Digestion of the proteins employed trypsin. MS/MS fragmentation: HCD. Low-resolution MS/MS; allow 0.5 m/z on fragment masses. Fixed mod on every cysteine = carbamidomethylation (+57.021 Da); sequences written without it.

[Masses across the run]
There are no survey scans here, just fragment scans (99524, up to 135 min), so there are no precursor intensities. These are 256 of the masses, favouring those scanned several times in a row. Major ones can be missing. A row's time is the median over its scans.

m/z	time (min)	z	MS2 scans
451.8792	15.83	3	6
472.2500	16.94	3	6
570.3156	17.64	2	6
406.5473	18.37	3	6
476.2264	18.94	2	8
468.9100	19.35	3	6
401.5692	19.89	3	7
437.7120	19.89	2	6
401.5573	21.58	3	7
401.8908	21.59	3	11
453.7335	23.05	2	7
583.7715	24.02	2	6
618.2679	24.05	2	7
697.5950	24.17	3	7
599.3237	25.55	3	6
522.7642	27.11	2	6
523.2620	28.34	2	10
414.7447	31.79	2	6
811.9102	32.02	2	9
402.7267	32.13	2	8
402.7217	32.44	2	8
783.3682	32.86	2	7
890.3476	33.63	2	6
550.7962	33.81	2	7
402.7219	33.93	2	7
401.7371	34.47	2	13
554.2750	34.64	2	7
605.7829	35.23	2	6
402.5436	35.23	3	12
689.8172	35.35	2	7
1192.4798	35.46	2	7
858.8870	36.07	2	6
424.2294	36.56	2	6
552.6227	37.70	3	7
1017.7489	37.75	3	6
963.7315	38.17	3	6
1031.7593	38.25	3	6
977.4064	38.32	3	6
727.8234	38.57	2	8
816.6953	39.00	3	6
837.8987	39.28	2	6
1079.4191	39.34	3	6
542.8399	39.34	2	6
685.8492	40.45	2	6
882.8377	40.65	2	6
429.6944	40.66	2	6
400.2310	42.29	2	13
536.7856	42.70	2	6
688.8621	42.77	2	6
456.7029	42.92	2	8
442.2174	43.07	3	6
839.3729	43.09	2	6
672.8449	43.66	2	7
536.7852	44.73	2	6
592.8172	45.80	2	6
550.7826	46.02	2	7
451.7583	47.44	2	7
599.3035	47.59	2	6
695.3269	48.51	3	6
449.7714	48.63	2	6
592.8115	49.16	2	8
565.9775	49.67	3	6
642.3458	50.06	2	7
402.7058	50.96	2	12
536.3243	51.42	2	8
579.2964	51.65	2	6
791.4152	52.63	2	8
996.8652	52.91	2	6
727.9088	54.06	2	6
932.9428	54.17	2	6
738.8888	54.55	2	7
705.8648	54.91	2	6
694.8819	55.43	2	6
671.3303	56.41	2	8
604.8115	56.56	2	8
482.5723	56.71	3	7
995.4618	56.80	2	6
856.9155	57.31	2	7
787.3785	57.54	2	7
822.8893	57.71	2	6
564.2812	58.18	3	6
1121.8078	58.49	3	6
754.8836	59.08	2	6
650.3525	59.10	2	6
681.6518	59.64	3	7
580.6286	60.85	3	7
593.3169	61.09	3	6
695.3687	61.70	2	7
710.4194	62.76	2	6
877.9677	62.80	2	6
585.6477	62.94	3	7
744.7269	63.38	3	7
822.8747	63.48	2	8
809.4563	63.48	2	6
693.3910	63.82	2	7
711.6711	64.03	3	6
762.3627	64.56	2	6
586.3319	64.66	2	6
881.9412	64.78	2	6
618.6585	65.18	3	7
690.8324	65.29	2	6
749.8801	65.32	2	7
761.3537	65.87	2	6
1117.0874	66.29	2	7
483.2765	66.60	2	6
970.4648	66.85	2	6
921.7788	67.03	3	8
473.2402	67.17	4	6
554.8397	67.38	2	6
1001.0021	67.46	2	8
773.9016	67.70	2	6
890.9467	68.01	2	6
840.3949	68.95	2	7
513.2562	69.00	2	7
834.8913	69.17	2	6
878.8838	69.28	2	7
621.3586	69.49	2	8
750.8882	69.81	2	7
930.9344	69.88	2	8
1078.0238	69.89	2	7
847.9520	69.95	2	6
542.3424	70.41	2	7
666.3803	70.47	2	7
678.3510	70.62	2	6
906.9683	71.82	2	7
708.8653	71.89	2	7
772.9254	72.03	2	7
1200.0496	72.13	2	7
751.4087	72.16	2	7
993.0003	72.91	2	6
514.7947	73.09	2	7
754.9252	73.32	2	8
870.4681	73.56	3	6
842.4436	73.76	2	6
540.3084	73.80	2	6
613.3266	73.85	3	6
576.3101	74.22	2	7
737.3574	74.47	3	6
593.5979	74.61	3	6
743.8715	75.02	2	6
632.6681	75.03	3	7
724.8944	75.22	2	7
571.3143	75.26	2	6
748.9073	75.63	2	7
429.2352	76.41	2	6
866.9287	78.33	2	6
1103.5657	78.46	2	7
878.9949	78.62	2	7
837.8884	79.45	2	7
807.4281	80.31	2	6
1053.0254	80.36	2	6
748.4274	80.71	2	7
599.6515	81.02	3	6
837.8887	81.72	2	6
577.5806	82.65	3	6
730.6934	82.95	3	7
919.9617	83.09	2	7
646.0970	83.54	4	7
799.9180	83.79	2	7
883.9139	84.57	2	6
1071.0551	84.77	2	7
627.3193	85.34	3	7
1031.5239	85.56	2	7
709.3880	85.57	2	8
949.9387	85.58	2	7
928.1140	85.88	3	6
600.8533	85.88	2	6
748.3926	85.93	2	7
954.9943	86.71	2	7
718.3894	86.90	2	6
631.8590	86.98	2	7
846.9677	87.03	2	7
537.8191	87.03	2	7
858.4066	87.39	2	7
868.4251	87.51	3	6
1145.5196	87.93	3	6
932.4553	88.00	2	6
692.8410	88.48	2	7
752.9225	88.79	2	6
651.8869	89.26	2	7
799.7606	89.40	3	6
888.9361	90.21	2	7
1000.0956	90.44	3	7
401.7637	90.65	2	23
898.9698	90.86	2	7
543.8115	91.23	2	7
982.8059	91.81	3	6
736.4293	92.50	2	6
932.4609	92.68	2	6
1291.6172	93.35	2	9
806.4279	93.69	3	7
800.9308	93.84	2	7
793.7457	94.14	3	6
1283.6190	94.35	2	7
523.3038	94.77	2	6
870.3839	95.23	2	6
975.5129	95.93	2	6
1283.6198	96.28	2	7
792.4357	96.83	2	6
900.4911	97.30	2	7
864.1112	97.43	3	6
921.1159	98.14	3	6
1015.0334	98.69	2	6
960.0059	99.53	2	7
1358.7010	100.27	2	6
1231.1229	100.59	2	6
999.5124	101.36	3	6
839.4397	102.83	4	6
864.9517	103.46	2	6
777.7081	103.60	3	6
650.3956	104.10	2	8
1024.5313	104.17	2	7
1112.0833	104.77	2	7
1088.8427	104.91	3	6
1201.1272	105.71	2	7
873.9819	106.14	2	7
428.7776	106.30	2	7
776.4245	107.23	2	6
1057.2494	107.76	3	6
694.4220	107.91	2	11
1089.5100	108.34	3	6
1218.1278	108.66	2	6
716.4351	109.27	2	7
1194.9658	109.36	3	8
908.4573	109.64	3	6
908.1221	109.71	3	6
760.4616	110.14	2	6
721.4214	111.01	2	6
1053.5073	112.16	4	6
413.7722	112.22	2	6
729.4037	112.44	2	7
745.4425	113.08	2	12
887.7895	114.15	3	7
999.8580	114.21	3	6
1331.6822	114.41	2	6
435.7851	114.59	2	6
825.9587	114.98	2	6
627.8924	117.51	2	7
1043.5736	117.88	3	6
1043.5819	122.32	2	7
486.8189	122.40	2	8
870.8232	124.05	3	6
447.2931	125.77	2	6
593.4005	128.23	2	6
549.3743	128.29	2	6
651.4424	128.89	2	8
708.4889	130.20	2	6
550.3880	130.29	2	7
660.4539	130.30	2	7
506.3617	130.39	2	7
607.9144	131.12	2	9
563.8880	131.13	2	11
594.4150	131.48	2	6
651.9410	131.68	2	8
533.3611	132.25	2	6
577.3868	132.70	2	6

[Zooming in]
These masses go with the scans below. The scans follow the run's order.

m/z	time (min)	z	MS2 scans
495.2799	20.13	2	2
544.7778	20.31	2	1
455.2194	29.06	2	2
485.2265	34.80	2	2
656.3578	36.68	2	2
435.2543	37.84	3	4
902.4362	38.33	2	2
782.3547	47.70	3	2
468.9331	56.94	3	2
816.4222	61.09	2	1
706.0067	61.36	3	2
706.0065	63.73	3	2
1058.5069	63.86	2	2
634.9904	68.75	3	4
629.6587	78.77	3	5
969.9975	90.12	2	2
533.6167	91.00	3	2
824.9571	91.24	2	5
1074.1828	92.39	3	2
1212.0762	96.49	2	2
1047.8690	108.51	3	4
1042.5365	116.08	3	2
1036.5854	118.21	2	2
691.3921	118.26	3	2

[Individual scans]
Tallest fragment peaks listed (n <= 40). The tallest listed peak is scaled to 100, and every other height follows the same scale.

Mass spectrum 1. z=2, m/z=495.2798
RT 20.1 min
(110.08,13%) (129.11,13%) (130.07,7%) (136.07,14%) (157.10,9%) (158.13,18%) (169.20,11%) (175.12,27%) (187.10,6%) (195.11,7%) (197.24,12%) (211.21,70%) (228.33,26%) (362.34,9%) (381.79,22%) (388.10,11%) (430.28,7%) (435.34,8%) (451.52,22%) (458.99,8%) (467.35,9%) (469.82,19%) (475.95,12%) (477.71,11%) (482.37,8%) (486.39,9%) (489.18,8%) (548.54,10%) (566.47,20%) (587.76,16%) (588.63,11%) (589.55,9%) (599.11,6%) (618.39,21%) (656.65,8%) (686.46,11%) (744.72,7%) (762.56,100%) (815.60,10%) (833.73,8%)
Candidate: ARPVYVER (confidence 98%)
Explained peaks: 175.12 [y1 +R], 566.47 [y4 +YVE], 762.56 [y6 +PV], 381.79 [y6++], 228.33 [b2 +AR], 686.46 [b6], 815.60 [b7 +E], 158.13 [y1-NH3], 211.21 [b2-NH3], 486.39 [precursor-H2O++], 136.07 [immonium Y]

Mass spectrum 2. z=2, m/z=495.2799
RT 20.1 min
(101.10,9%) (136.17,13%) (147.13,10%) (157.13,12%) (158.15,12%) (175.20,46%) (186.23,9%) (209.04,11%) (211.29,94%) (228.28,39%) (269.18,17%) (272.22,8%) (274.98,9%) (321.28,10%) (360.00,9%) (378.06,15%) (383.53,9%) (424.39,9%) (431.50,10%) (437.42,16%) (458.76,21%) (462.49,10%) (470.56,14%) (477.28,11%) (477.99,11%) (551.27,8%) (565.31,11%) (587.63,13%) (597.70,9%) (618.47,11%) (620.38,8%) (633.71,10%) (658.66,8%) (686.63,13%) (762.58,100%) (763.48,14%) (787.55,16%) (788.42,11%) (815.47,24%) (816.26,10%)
Same precursor as scan 1 and at about the same time. Recurring here: that scan's b2, b6, b7, y1 and y6.
Candidate: ARPVYVER (confidence 98%)
Explained peaks: 175.20 [y1 +R], 762.58 [y6], 228.28 [b2 +AR], 424.39 [b4 +PV], 587.63 [b5 +Y], 686.63 [b6 +V], 815.47 [b7 +E], 158.15 [y1-NH3], 211.29 [b2-NH3], 136.17 [immonium Y], 763.48 [y6 isotope]

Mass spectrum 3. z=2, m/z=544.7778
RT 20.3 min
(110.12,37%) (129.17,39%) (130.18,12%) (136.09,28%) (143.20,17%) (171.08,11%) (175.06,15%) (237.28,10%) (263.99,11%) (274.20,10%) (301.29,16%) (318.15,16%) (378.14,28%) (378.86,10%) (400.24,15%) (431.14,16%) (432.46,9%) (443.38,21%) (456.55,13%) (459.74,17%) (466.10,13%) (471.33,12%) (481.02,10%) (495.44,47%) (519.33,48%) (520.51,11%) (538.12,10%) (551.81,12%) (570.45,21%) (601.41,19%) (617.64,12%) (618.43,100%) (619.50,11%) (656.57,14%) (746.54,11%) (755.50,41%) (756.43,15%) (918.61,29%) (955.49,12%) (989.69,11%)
Candidate: VAYHVENTR (confidence 99%)
Explained peaks: 519.33 [y4], 618.43 [y5 +V], 755.50 [y6 +H], 918.61 [y7 +Y], 459.74 [y7++], 989.69 [y8 +A], 495.44 [y8++], 171.08 [b2 +VA], 471.33 [b4 +YH], 570.45 [b5 +V], 601.41 [y5-NH3], 143.20 [a2], 443.38 [a4], 110.12 [immonium H], 136.09 [immonium Y], 520.51 [y4 isotope], 619.50 [y5 isotope], 756.43 [y6 isotope]

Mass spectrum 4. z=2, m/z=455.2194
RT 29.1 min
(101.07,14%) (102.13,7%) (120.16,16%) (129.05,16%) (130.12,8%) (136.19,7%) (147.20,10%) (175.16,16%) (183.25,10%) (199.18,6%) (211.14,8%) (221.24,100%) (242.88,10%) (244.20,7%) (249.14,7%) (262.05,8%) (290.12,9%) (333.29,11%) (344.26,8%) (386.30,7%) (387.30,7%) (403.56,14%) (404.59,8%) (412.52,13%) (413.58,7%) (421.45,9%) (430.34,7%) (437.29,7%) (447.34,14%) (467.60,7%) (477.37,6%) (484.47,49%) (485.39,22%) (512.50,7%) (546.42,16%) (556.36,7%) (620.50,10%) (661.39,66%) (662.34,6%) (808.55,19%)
Candidate: TFDVNGEK (confidence 99%)
Explained peaks: 147.20 [y1 +K], 333.29 [y3 +GE], 447.34 [y4 +N], 546.42 [y5 +V], 661.39 [y6 +D], 808.55 [y7 +F], 249.14 [b2 +TF], 430.34 [y4-NH3], 221.24 [a2], 120.16 [immonium F], 662.34 [y6 isotope]

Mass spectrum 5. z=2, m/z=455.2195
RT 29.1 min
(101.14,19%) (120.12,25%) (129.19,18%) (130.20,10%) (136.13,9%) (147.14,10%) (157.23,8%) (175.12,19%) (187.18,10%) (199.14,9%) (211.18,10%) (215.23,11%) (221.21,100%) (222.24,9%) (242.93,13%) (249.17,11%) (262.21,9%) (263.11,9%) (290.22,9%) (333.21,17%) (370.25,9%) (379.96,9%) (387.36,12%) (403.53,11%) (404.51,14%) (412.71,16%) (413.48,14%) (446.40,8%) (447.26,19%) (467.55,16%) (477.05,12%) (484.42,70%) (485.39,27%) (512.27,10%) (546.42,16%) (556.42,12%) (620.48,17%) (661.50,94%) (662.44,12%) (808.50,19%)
The same precursor as scan 4 and at about the same time. Recurring here: that scan's b2, y1, y3, y4, y5, y6 and y7.
Candidate: TFDVNGEK (confidence 99%)
Explained peaks: 147.14 [y1 +K], 333.21 [y3 +GE], 447.26 [y4 +N], 546.42 [y5 +V], 661.50 [y6 +D], 808.50 [y7 +F], 249.17 [b2 +TF], 129.19 [y1-H2O], 221.21 [a2], 446.40 [precursor-H2O++], 120.12 [immonium F], 662.44 [y6 isotope]

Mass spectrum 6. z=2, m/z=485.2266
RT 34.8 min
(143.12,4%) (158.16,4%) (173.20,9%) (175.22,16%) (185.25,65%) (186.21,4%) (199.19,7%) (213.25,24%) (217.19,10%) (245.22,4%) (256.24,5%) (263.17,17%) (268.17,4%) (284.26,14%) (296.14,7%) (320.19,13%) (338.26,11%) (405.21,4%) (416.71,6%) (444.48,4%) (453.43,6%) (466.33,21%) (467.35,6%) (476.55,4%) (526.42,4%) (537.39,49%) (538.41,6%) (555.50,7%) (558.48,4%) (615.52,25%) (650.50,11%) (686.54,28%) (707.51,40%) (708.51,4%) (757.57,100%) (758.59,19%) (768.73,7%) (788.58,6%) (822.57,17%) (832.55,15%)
Candidate: M(+15.99)DGLAQYR (confidence 99%)
Explained peaks: 175.22 [y1 +R], 338.26 [y2 +Y], 466.33 [y3 +Q], 537.39 [y4 +A], 650.50 [y5 +L], 707.51 [y6 +G], 822.57 [y7 +D], 263.17 [b2 +M(+15.99)D], 320.19 [b3 +G], 158.16 [y1-NH3], 245.22 [b2-H2O], 405.21 [a4], 467.35 [y3 isotope], 538.41 [y4 isotope], 708.51 [y6 isotope]

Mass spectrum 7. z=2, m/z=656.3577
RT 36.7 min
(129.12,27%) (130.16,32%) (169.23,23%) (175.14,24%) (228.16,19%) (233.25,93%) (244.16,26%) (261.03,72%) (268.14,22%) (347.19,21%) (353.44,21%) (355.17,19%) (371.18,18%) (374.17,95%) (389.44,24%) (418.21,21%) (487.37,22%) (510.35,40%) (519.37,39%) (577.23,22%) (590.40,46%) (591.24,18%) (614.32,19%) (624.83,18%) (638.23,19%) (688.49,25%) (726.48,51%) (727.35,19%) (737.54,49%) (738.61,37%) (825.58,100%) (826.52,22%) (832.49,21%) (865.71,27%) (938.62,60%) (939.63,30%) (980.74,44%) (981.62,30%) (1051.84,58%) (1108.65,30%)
Candidate: M(+15.99)ILIVAEHNGAK (confidence 99%)
Explained peaks: 389.44 [y4], 726.48 [y7 +AEH], 825.58 [y8 +V], 938.62 [y9 +I], 1051.84 [y10 +L], 261.03 [b2 +M(+15.99)I], 374.17 [b3 +L], 487.37 [b4 +I], 519.37 [b9++], 129.12 [y1-H2O], 371.18 [y4-H2O], 233.25 [a2], 727.35 [y7 isotope], 826.52 [y8 isotope], 939.63 [y9 isotope]

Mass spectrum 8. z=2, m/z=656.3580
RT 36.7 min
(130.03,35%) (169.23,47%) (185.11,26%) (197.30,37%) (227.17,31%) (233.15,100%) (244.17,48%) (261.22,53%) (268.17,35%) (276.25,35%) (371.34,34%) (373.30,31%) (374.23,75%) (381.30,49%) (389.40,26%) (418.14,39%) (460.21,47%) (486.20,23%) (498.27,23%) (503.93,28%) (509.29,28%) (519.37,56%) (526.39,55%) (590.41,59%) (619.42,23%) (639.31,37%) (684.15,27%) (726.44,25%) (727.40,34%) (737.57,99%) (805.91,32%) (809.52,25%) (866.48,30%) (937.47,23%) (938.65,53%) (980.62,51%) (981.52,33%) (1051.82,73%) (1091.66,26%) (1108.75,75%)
The same precursor as scan 7 and at about the same time. Shared peaks include that scan's b2, b3, b9++, y4, y7, y9 and y10.
Candidate: M(+15.99)ILIVAEHNGAK (confidence 99%)
Explained peaks: 389.40 [y4], 526.39 [y5 +H], 726.44 [y7 +AE], 938.65 [y9 +IV], 1051.82 [y10 +L], 261.22 [b2 +M(+15.99)I], 374.23 [b3 +L], 519.37 [b9++], 371.34 [y4-H2O], 509.29 [y5-NH3], 233.15 [a2]

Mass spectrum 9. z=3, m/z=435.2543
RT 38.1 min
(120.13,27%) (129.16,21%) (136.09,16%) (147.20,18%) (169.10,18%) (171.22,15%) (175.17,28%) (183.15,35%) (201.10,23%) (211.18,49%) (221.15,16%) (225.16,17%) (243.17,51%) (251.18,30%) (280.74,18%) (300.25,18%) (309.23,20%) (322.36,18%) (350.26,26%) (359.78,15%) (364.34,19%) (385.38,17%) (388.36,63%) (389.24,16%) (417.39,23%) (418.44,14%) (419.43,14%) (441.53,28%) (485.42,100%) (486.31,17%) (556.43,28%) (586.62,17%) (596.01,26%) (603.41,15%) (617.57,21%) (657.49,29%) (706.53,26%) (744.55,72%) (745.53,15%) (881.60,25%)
Candidate: LPLVHSTAPAAAR (confidence 99%)
Explained peaks: 175.17 [y1 +R], 388.36 [y4 +AAA], 485.42 [y5 +P], 243.17 [y5++], 556.43 [y6 +A], 657.49 [y7 +T], 744.55 [y8 +S], 881.60 [y9 +H], 441.53 [y9++], 596.01 [y12++ +PLV], 211.18 [b2 +LP], 280.74 [b5++ +LVH], 300.25 [y3-NH3], 183.15 [a2], 389.24 [y4 isotope], 486.31 [y5 isotope], 745.53 [y8 isotope]

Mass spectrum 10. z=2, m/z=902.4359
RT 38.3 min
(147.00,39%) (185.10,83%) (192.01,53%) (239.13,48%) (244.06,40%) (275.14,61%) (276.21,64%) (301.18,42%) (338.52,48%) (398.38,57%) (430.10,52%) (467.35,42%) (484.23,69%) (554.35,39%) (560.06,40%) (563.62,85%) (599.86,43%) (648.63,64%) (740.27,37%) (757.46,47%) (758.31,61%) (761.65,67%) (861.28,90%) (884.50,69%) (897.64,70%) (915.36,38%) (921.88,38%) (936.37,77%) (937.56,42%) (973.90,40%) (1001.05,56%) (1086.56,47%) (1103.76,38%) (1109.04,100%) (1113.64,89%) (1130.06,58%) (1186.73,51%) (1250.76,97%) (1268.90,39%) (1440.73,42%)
Candidate: ALVAAQGGAEDATAM(+15.99)QQR (confidence 60%)
Explained peaks: 936.37 [y8], 1250.76 [y12], 185.10 [b2 +AL], 554.35 [b6], 937.56 [y8 isotope]

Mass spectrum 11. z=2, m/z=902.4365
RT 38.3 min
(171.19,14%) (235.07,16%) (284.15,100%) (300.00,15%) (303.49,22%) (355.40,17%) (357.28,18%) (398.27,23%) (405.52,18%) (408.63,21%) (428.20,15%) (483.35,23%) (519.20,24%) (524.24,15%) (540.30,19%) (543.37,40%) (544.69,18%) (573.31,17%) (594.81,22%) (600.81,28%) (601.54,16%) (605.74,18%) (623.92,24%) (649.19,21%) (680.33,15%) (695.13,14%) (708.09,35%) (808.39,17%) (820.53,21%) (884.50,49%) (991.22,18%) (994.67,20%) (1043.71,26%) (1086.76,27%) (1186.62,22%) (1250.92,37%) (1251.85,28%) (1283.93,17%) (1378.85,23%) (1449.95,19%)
Candidate: ALVAAQGGAEDATAM(+15.99)QQR (confidence 90%)
Explained peaks: 303.49 [y2 +QR], 1250.92 [y12], 1378.85 [y13 +Q], 1449.95 [y14 +A], 284.15 [b3 +ALV], 355.40 [b4 +A], 408.63 [b5-H2O], 1251.85 [y12 isotope]

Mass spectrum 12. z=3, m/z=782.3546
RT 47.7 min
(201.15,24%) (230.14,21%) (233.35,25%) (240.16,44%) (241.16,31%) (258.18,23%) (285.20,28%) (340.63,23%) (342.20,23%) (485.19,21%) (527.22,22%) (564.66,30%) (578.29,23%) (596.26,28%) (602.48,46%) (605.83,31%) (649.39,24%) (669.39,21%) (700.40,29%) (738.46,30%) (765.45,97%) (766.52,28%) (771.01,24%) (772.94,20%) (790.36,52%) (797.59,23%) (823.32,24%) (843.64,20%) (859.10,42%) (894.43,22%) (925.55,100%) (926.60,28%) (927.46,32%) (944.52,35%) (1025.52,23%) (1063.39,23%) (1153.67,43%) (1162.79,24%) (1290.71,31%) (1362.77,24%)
Candidate: no peptide assigned

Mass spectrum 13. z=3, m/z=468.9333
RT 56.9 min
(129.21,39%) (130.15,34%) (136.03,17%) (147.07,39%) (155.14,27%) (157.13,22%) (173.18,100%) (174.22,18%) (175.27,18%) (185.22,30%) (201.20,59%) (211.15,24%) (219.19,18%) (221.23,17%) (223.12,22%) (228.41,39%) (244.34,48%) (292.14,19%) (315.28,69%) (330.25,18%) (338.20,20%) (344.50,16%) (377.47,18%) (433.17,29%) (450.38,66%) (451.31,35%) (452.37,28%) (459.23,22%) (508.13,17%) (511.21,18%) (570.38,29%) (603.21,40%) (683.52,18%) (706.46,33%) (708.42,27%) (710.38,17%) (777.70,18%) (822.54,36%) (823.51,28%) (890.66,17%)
Candidate: AEALAEHLAALPAK (confidence 90%)
Explained peaks: 147.07 [y1 +K], 315.28 [y3 +PA], 570.38 [y6 +AAL], 683.52 [y7 +L], 511.21 [y10++ +AEH], 603.21 [y12++ +AL], 201.20 [b2 +AE], 129.21 [y1-H2O], 173.18 [a2], 244.34 [a3]

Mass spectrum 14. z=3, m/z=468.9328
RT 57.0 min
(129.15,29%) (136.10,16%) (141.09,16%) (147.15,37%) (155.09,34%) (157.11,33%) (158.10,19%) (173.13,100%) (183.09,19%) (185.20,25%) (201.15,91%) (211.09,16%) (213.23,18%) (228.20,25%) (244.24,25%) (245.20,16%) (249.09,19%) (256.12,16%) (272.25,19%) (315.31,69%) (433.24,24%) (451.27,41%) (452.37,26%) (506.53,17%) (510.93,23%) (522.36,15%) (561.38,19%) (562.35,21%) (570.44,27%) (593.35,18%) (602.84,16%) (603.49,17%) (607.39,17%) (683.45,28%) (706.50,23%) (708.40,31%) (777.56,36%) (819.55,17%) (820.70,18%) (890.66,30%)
The same precursor as scan 13 and at about the same time. Recurring here: scan 13's b2, y1, y3, y6, y7, y10++ and y12++.
Candidate: AEALAEHLAALPAK (confidence 99%)
Explained peaks: 147.15 [y1 +K], 315.31 [y3 +PA], 570.44 [y6 +AAL], 683.45 [y7 +L], 820.70 [y8 +H], 510.93 [y10++ +AE], 602.84 [y12++ +AL], 201.15 [b2 +AE], 272.25 [b3 +A], 129.15 [y1-H2O], 183.09 [b2-H2O], 173.13 [a2], 244.24 [a3]

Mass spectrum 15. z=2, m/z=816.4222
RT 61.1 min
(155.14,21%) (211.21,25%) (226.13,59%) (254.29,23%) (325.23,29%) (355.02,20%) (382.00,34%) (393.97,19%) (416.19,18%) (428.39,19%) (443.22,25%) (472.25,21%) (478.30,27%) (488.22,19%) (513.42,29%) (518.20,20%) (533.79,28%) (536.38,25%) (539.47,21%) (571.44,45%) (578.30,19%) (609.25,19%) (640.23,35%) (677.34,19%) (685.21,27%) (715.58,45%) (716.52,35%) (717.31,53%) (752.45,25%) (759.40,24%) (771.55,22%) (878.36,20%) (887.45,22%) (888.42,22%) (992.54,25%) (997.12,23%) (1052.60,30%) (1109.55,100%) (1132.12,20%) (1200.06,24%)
Candidate: VVPQVGPSYGLADSSR (confidence 55%)
Explained peaks: 478.30 [y9++], 1052.60 [y10 +P], 1109.55 [y11 +G], 717.31 [y14++ +PQV], 677.34 [b7]

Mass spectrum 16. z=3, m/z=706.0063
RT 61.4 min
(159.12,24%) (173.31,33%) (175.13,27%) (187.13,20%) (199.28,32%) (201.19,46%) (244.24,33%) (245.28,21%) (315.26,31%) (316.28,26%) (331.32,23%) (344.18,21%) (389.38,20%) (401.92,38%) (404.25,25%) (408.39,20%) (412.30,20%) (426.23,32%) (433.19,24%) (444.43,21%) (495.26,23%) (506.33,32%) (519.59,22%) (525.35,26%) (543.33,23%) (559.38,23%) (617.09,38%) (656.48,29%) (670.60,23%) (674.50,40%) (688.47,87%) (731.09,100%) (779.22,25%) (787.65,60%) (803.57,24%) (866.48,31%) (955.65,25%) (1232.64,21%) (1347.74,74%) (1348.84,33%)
Candidate: LSAGDVIIDGGNSNFHDTQR (confidence 99%)
Explained peaks: 175.13 [y1 +R], 404.25 [y3 +TQ], 803.57 [y6 +FHD], 1232.64 [y11], 617.09 [y11++], 1347.74 [y12 +D], 674.50 [y12++], 787.65 [y14++ +II], 201.19 [b2 +LS], 444.43 [b5 +AGD], 543.33 [b6 +V], 426.23 [b5-H2O], 866.48 [b9-H2O], 173.31 [a2], 244.24 [a3], 519.59 [y14-H2O+++ or y4], 525.35 [b6-H2O or y14+++], 656.48 [y5 or b7], 731.09 [y13++ or b15++], 1348.84 [y12 isotope]

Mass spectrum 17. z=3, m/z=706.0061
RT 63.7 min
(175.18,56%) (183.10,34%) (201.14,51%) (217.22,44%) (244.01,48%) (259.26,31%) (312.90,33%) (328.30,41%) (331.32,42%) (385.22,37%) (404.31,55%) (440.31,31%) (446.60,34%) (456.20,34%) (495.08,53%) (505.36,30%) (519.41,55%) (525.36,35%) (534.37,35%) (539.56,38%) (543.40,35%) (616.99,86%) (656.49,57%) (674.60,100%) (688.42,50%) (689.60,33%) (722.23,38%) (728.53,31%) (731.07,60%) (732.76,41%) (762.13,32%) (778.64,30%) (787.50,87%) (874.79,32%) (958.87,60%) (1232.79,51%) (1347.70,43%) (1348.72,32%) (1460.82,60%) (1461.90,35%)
Same precursor as scan 16, but 2 min later. Shared peaks include that scan's b6, y1, y3, y11, y11++, y12, y12++ and y14++.
Candidate: LSAGDVIIDGGNSNFHDTQR (confidence 90%)
Explained peaks: 175.18 [y1 +R], 404.31 [y3 +TQ], 519.41 [y4 +D], 1232.79 [y11], 616.99 [y11++], 1347.70 [y12 +D], 674.60 [y12++], 787.50 [y14++ +II], 958.87 [y18++], 201.14 [b2 +LS], 543.40 [b6], 525.36 [b6-H2O or y14+++], 656.49 [b7 or y5], 731.07 [y13++ or b15++], 1460.82 [b15 or y13], 1348.72 [y12 isotope]

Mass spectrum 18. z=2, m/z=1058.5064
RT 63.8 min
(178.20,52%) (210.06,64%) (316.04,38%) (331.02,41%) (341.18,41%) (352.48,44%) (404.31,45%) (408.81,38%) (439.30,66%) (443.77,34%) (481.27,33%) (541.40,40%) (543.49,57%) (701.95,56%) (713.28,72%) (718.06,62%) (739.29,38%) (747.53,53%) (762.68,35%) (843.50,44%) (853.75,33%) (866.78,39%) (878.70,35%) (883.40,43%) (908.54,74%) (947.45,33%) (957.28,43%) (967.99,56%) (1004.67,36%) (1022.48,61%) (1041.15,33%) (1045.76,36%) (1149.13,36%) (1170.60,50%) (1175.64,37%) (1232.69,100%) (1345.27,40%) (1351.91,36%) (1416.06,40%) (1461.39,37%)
Same neutral mass as scan 16, in a different charge state, but 2 min later. The peaks in common include that scan's b6, y3 and y11.
Candidate: LSAGDVIIDGGNSNFHDTQR (confidence 90%)
Explained peaks: 404.31 [y3 +TQR], 1004.67 [y8], 1175.64 [y10 +GN], 1232.69 [y11 +G], 543.49 [b6]

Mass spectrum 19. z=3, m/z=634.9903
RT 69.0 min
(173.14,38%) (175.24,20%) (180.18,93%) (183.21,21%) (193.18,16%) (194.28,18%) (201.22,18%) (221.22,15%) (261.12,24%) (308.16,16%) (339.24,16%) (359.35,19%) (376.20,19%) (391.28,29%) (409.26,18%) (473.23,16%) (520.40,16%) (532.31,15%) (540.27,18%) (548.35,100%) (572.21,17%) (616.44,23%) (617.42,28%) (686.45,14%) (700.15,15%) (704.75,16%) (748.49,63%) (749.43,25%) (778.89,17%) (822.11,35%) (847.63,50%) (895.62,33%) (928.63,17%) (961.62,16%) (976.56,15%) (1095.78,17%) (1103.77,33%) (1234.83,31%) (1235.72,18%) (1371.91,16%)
Candidate: IM(+15.99)SAIHMQQVAEPYIR (confidence 99%)
Explained peaks: 175.24 [y1 +R], 548.35 [y4 +PYI], 339.24 [y5++ +E], 748.49 [y6 +A], 847.63 [y7 +V], 1103.77 [y9 +QQ], 1234.83 [y10 +M], 1371.91 [y11 +H], 686.45 [y11++], 778.89 [y13++ +AI], 822.11 [y14++ +S], 895.62 [y15++ +M(+15.99)], 261.12 [b2 +IM(+15.99)], 532.31 [b5 +SAI], 928.63 [b8 +HMQ], 391.28 [a4], 749.43 [y6 isotope], 1235.72 [y10 isotope]

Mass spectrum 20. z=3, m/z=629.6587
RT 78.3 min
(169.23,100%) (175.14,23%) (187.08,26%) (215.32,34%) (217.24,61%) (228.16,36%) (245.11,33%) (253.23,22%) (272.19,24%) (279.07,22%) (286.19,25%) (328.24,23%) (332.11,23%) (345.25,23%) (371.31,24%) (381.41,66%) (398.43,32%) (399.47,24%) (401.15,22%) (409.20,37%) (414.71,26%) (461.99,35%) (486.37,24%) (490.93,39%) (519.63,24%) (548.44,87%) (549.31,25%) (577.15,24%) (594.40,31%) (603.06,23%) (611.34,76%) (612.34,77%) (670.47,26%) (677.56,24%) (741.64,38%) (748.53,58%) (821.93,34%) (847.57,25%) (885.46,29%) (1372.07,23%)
Compared with scan 19, this peptide measures about 15.99 Da lighter. Shared peaks include that scan's y1, y4, y6, y7 and y14++. Shifted by that mass: scan 19's b2 to 245.11.
Candidate: IMSAIHMQQVAEPYIR (confidence 99%)
Explained peaks: 175.14 [y1 +R], 548.44 [y4 +PYI], 677.56 [y5 +E], 748.53 [y6 +A], 847.57 [y7 +V], 519.63 [y13+++], 821.93 [y14++ +S], 245.11 [b2 +IM], 332.11 [b3 +S], 670.47 [b12++], 217.24 [a2], 549.31 [y4 isotope]

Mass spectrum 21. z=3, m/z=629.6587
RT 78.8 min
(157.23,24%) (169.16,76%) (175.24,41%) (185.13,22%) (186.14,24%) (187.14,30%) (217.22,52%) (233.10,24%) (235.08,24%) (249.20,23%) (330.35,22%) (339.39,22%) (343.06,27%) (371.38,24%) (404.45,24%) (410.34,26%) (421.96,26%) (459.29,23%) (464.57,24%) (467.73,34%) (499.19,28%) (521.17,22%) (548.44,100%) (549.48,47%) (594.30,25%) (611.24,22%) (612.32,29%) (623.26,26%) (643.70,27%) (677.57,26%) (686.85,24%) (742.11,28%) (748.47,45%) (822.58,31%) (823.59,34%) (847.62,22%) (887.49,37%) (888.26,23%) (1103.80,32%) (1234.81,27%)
Same precursor as scan 20. Recurring here: that scan's y1, y4, y5, y6 and y7.
Candidate: IMSAIHMQQVAEPYIR (confidence 99%)
Explained peaks: 175.24 [y1 +R], 548.44 [y4 +PYI], 677.57 [y5 +E], 339.39 [y5++], 748.47 [y6 +A], 847.62 [y7 +V], 1103.80 [y9 +QQ], 1234.81 [y10 +M], 887.49 [y15++], 521.17 [b9++], 157.23 [y1-H2O], 217.22 [a2], 549.48 [y4 isotope]

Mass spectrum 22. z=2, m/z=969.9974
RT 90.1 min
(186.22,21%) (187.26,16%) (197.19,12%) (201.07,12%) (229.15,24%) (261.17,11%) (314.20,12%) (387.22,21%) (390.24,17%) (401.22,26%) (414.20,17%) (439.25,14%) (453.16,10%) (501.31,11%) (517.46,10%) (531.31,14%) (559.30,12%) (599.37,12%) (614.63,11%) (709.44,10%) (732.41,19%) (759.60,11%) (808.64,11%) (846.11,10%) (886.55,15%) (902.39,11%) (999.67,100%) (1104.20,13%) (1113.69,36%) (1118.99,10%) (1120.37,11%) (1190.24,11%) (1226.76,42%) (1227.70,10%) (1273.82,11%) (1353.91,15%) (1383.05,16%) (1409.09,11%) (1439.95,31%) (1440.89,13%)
Candidate: DIDGVGGVLNPAVNLDQSR (confidence 99%)
Explained peaks: 390.24 [y3 +QSR], 732.41 [y6 +NLD], 902.39 [y8 +AV], 999.67 [y9 +P], 1113.69 [y10 +N], 1226.76 [y11 +L], 1383.05 [y13 +GV], 1439.95 [y14 +G], 229.15 [b2 +DI], 401.22 [b4 +DG], 808.64 [b9-H2O], 201.07 [a2], 1227.70 [y11 isotope], 1440.89 [y14 isotope]

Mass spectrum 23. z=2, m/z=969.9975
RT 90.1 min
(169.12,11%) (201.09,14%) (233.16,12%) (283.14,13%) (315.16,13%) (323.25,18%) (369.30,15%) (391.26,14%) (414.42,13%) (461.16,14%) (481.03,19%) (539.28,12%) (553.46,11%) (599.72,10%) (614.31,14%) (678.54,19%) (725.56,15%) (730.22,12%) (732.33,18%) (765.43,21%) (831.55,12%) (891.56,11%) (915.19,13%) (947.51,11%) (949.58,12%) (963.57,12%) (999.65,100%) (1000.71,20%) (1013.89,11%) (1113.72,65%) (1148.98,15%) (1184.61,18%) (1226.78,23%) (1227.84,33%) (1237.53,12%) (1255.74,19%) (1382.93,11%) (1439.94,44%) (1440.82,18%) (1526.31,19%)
Same precursor as scan 22 and at about the same time. Recurring here: scan 22's y6, y9, y10, y11, y13 and y14.
Candidate: DIDGVGGVLNPAVNLDQSR (confidence 90%)
Explained peaks: 732.33 [y6], 831.55 [y7 +V], 999.65 [y9 +PA], 1113.72 [y10 +N], 1226.78 [y11 +L], 1382.93 [y13 +GV], 1439.94 [y14 +G], 614.31 [b7], 539.28 [b6-H2O], 201.09 [a2], 1000.71 [y9 isotope], 1440.82 [y14 isotope]

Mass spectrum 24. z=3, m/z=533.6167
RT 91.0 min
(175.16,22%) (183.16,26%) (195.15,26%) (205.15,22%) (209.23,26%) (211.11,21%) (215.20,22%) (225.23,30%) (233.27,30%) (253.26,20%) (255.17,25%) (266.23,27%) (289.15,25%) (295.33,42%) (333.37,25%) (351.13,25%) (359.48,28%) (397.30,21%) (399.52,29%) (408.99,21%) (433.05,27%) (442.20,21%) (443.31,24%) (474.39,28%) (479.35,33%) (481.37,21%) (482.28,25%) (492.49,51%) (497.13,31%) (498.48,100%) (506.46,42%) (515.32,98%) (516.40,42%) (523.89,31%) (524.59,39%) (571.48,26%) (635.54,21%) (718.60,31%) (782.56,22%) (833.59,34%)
Candidate: AGHILPLDFEM(+15.99)LAR (confidence 99%)
Explained peaks: 175.16 [y1 +R], 359.48 [y3 +LA], 506.46 [y4 +M(+15.99)], 635.54 [y5 +E], 782.56 [y6 +F], 266.23 [b3 +AGH], 492.49 [b5 +IL], 295.33 [b6++ +P], 571.48 [b6-H2O]

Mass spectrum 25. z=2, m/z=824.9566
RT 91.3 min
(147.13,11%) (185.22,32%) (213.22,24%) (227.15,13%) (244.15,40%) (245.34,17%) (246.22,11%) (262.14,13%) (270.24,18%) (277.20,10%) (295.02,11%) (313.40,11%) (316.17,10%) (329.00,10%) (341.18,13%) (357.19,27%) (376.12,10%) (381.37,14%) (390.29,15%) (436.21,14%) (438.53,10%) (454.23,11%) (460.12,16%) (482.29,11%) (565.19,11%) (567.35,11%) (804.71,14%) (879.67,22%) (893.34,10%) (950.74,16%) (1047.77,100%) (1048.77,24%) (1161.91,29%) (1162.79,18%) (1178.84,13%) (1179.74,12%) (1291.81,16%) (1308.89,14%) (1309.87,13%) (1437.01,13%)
Candidate: VIGAFNPAGVQITSFK (confidence 99%)
Explained peaks: 147.13 [y1 +K], 381.37 [y3 +SF], 482.29 [y4 +T], 879.67 [y8], 950.74 [y9 +A], 1047.77 [y10 +P], 1161.91 [y11 +N], 1308.89 [y12 +F], 1437.01 [y14 +GA], 213.22 [b2 +VI], 270.24 [b3 +G], 341.18 [b4 +A], 277.20 [y2-NH3], 804.71 [y7-H2O], 1291.81 [y12-NH3], 185.22 [a2], 313.40 [a4], 1048.77 [y10 isotope], 1162.79 [y11 isotope], 1309.87 [y12 isotope]

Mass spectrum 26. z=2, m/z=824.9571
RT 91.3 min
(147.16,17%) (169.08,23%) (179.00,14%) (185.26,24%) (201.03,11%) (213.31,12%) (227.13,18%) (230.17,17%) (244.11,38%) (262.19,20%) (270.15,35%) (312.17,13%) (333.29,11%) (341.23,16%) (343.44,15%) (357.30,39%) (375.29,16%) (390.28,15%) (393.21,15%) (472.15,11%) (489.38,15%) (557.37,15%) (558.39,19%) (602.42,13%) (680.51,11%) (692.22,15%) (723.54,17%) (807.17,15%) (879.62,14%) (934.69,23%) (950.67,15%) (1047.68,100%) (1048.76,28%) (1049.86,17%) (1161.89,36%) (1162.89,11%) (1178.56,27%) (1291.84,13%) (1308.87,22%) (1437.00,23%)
The same precursor as scan 25 and at about the same time. Shared peaks include that scan's b4, y1, y8, y9, y10, y11, y12 and y14.
Candidate: VIGAFNPAGVQITSFK (confidence 99%)
Explained peaks: 147.16 [y1 +K], 723.54 [y6], 879.62 [y8 +GV], 950.67 [y9 +A], 1047.68 [y10 +P], 1161.89 [y11 +N], 1308.87 [y12 +F], 1437.00 [y14 +GA], 213.31 [b2 +VI], 270.15 [b3 +G], 341.23 [b4 +A], 602.42 [b6 +FN], 1291.84 [y12-NH3], 185.26 [a2], 1048.76 [y10 isotope], 1162.89 [y11 isotope]

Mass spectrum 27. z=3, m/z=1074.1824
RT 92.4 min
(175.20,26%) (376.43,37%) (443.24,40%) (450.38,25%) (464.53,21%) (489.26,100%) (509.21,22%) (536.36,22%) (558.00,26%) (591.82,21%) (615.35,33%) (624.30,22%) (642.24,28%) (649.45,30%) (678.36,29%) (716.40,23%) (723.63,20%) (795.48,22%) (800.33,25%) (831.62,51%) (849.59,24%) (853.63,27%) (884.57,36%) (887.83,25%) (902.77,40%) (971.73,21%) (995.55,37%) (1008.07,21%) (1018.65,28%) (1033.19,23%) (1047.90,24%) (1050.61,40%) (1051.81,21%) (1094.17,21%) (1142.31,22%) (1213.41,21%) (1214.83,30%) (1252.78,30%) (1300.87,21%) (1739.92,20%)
Candidate: LDEHFPLVVFQTGSGTQSNM(+15.99)NANEVISNR (confidence 90%)
Explained peaks: 175.20 [y1 +R], 376.43 [y3 +SN], 489.26 [y4 +I], 831.62 [y7 +NEV], 902.77 [y8 +A], 509.21 [y9++ +N], 642.24 [b5], 1050.61 [b9], 1252.78 [b23++], 884.57 [y8-H2O], 624.30 [b5-H2O], 1094.17 [b20-H2O++]

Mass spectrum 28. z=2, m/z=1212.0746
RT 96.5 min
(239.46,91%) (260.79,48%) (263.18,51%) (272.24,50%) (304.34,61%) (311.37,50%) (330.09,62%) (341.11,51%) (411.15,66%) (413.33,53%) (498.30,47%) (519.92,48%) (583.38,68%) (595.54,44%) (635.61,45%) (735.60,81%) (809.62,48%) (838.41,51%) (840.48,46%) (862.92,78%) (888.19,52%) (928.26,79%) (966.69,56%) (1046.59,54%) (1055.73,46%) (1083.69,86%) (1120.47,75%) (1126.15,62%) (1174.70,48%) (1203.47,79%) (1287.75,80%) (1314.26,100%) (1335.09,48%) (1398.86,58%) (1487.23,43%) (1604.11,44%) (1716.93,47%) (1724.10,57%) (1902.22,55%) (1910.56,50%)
Candidate: no confident match

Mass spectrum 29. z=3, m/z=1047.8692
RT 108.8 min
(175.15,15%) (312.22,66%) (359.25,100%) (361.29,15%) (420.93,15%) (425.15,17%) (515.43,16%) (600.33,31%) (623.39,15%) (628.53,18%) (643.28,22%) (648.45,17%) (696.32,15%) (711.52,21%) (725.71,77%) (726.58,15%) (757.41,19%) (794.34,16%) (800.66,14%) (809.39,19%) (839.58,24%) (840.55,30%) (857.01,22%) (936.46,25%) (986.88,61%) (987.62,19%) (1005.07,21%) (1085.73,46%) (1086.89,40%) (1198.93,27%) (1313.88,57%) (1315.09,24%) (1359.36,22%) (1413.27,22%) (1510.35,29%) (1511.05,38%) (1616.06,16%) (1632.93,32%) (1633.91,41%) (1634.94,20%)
Candidate: IVRPEDM(+15.99)PYLEDGTPVDIVFNPLGVPSR (confidence 99%)
Explained peaks: 175.15 [y1 +R], 359.25 [y3 +PS], 515.43 [y5 +GV], 628.53 [y6 +L], 725.71 [y7 +P], 839.58 [y8 +N], 986.88 [y9 +F], 1085.73 [y10 +V], 1198.93 [y11 +I], 600.33 [y11++], 1313.88 [y12 +D], 1632.93 [b14], 840.55 [b7-NH3], 936.46 [b8-H2O], 726.58 [y7 isotope], 1086.89 [y10 isotope]

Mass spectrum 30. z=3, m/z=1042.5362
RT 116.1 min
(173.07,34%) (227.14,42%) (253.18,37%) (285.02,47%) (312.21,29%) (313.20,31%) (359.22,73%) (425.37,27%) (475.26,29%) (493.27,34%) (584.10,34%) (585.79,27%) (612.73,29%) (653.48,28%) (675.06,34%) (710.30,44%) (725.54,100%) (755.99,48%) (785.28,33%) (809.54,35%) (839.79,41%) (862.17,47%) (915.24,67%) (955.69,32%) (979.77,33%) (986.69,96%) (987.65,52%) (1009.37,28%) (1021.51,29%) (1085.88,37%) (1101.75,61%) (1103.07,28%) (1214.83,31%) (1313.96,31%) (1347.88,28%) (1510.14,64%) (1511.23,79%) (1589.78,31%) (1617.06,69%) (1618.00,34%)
Relative to scan 29, the neutral mass is about 16.00 Da lighter. The peaks in common include that scan's y3, y7, y8, y9, y10 and y12. Shifted by that mass: scan 29's b14 to 1617.06.
Candidate: IVRPEDMPYLEDGTPVDIVFNPLGVPSR (confidence 90%)
Explained peaks: 359.22 [y3 +PSR], 725.54 [y7], 839.79 [y8 +N], 986.69 [y9 +F], 1085.88 [y10 +V], 1313.96 [y12 +DI], 1510.14 [y14 +PV], 1101.75 [b9], 1214.83 [b10 +L], 1617.06 [b14], 987.65 [y9 isotope], 1618.00 [b14 isotope]

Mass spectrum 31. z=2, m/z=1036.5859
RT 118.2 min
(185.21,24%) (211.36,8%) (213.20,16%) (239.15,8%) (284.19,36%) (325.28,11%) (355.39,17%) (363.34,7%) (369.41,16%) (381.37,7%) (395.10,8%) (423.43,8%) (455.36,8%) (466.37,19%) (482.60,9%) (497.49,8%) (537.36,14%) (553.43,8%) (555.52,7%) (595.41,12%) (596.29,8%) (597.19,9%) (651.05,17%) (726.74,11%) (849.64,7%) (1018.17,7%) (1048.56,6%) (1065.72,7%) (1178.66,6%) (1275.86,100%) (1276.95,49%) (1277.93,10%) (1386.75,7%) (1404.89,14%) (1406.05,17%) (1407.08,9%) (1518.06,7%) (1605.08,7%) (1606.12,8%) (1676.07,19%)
Candidate: VLALASLEPLNLDQITSFK (confidence 99%)
Explained peaks: 381.37 [y3 +SFK], 482.60 [y4 +T], 595.41 [y5 +I], 1065.72 [y9], 1178.66 [y10 +L], 1275.86 [y11 +P], 1404.89 [y12 +E], 1518.06 [y13 +L], 1605.08 [y14 +S], 1676.07 [y15 +A], 213.20 [b2 +VL], 284.19 [b3 +A], 555.52 [b6 +LAS], 363.34 [y3-H2O], 1048.56 [y9-NH3], 1386.75 [y12-H2O], 537.36 [b6-H2O], 185.21 [a2], 369.41 [a4], 1276.95 [y11 isotope], 1606.12 [y14 isotope]

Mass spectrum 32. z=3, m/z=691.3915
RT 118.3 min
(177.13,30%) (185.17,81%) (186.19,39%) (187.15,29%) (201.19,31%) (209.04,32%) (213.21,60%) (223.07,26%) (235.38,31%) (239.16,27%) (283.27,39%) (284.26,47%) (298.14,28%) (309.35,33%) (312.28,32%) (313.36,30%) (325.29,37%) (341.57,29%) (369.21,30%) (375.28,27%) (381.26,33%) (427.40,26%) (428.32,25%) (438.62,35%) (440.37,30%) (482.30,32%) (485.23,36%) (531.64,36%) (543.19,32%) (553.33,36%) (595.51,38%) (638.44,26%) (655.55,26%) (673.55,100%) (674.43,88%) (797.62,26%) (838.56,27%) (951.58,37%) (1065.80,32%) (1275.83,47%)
Same neutral mass as scan 31, in a different charge state and at about the same time. Recurring here: that scan's b2, b3, y3, y4, y5 and y11.
Candidate: VLALASLEPLNLDQITSFK (confidence 99%)
Explained peaks: 381.26 [y3 +SFK], 482.30 [y4 +T], 595.51 [y5 +I], 298.14 [y5++], 951.58 [y8 +LDQ], 1275.83 [y11 +PLN], 638.44 [y11++], 213.21 [b2 +VL], 284.26 [b3 +A], 797.62 [b8], 185.17 [a2], 440.37 [a5], 838.56 [y7 or y15++]

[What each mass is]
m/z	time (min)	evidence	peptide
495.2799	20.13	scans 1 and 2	ARPVYVER
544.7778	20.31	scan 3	VAYHVENTR
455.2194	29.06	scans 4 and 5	TFDVNGEK
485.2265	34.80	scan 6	M(+15.99)DGLAQYR
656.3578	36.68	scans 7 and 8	M(+15.99)ILIVAEHNGAK
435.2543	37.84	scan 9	LPLVHSTAPAAAR
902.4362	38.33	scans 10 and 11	ALVAAQGGAEDATAM(+15.99)QQR
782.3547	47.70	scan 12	unknown
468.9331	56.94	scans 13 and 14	AEALAEHLAALPAK
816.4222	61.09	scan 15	VVPQVGPSYGLADSSR (uncertain)
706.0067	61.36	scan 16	LSAGDVIIDGGNSNFHDTQR
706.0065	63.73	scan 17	LSAGDVIIDGGNSNFHDTQR
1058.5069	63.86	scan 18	LSAGDVIIDGGNSNFHDTQR
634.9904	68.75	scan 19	IM(+15.99)SAIHMQQVAEPYIR
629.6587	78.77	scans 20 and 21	IMSAIHMQQVAEPYIR
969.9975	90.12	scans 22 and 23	DIDGVGGVLNPAVNLDQSR
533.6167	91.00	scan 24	AGHILPLDFEM(+15.99)LAR
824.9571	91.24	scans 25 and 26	VIGAFNPAGVQITSFK
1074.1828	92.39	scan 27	LDEHFPLVVFQTGSGTQSNM(+15.99)NANEVISNR
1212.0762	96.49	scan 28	unknown
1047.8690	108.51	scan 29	IVRPEDM(+15.99)PYLEDGTPVDIVFNPLGVPSR
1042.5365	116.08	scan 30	IVRPEDMPYLEDGTPVDIVFNPLGVPSR
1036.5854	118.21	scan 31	VLALASLEPLNLDQITSFK
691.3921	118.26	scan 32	VLALASLEPLNLDQITSFK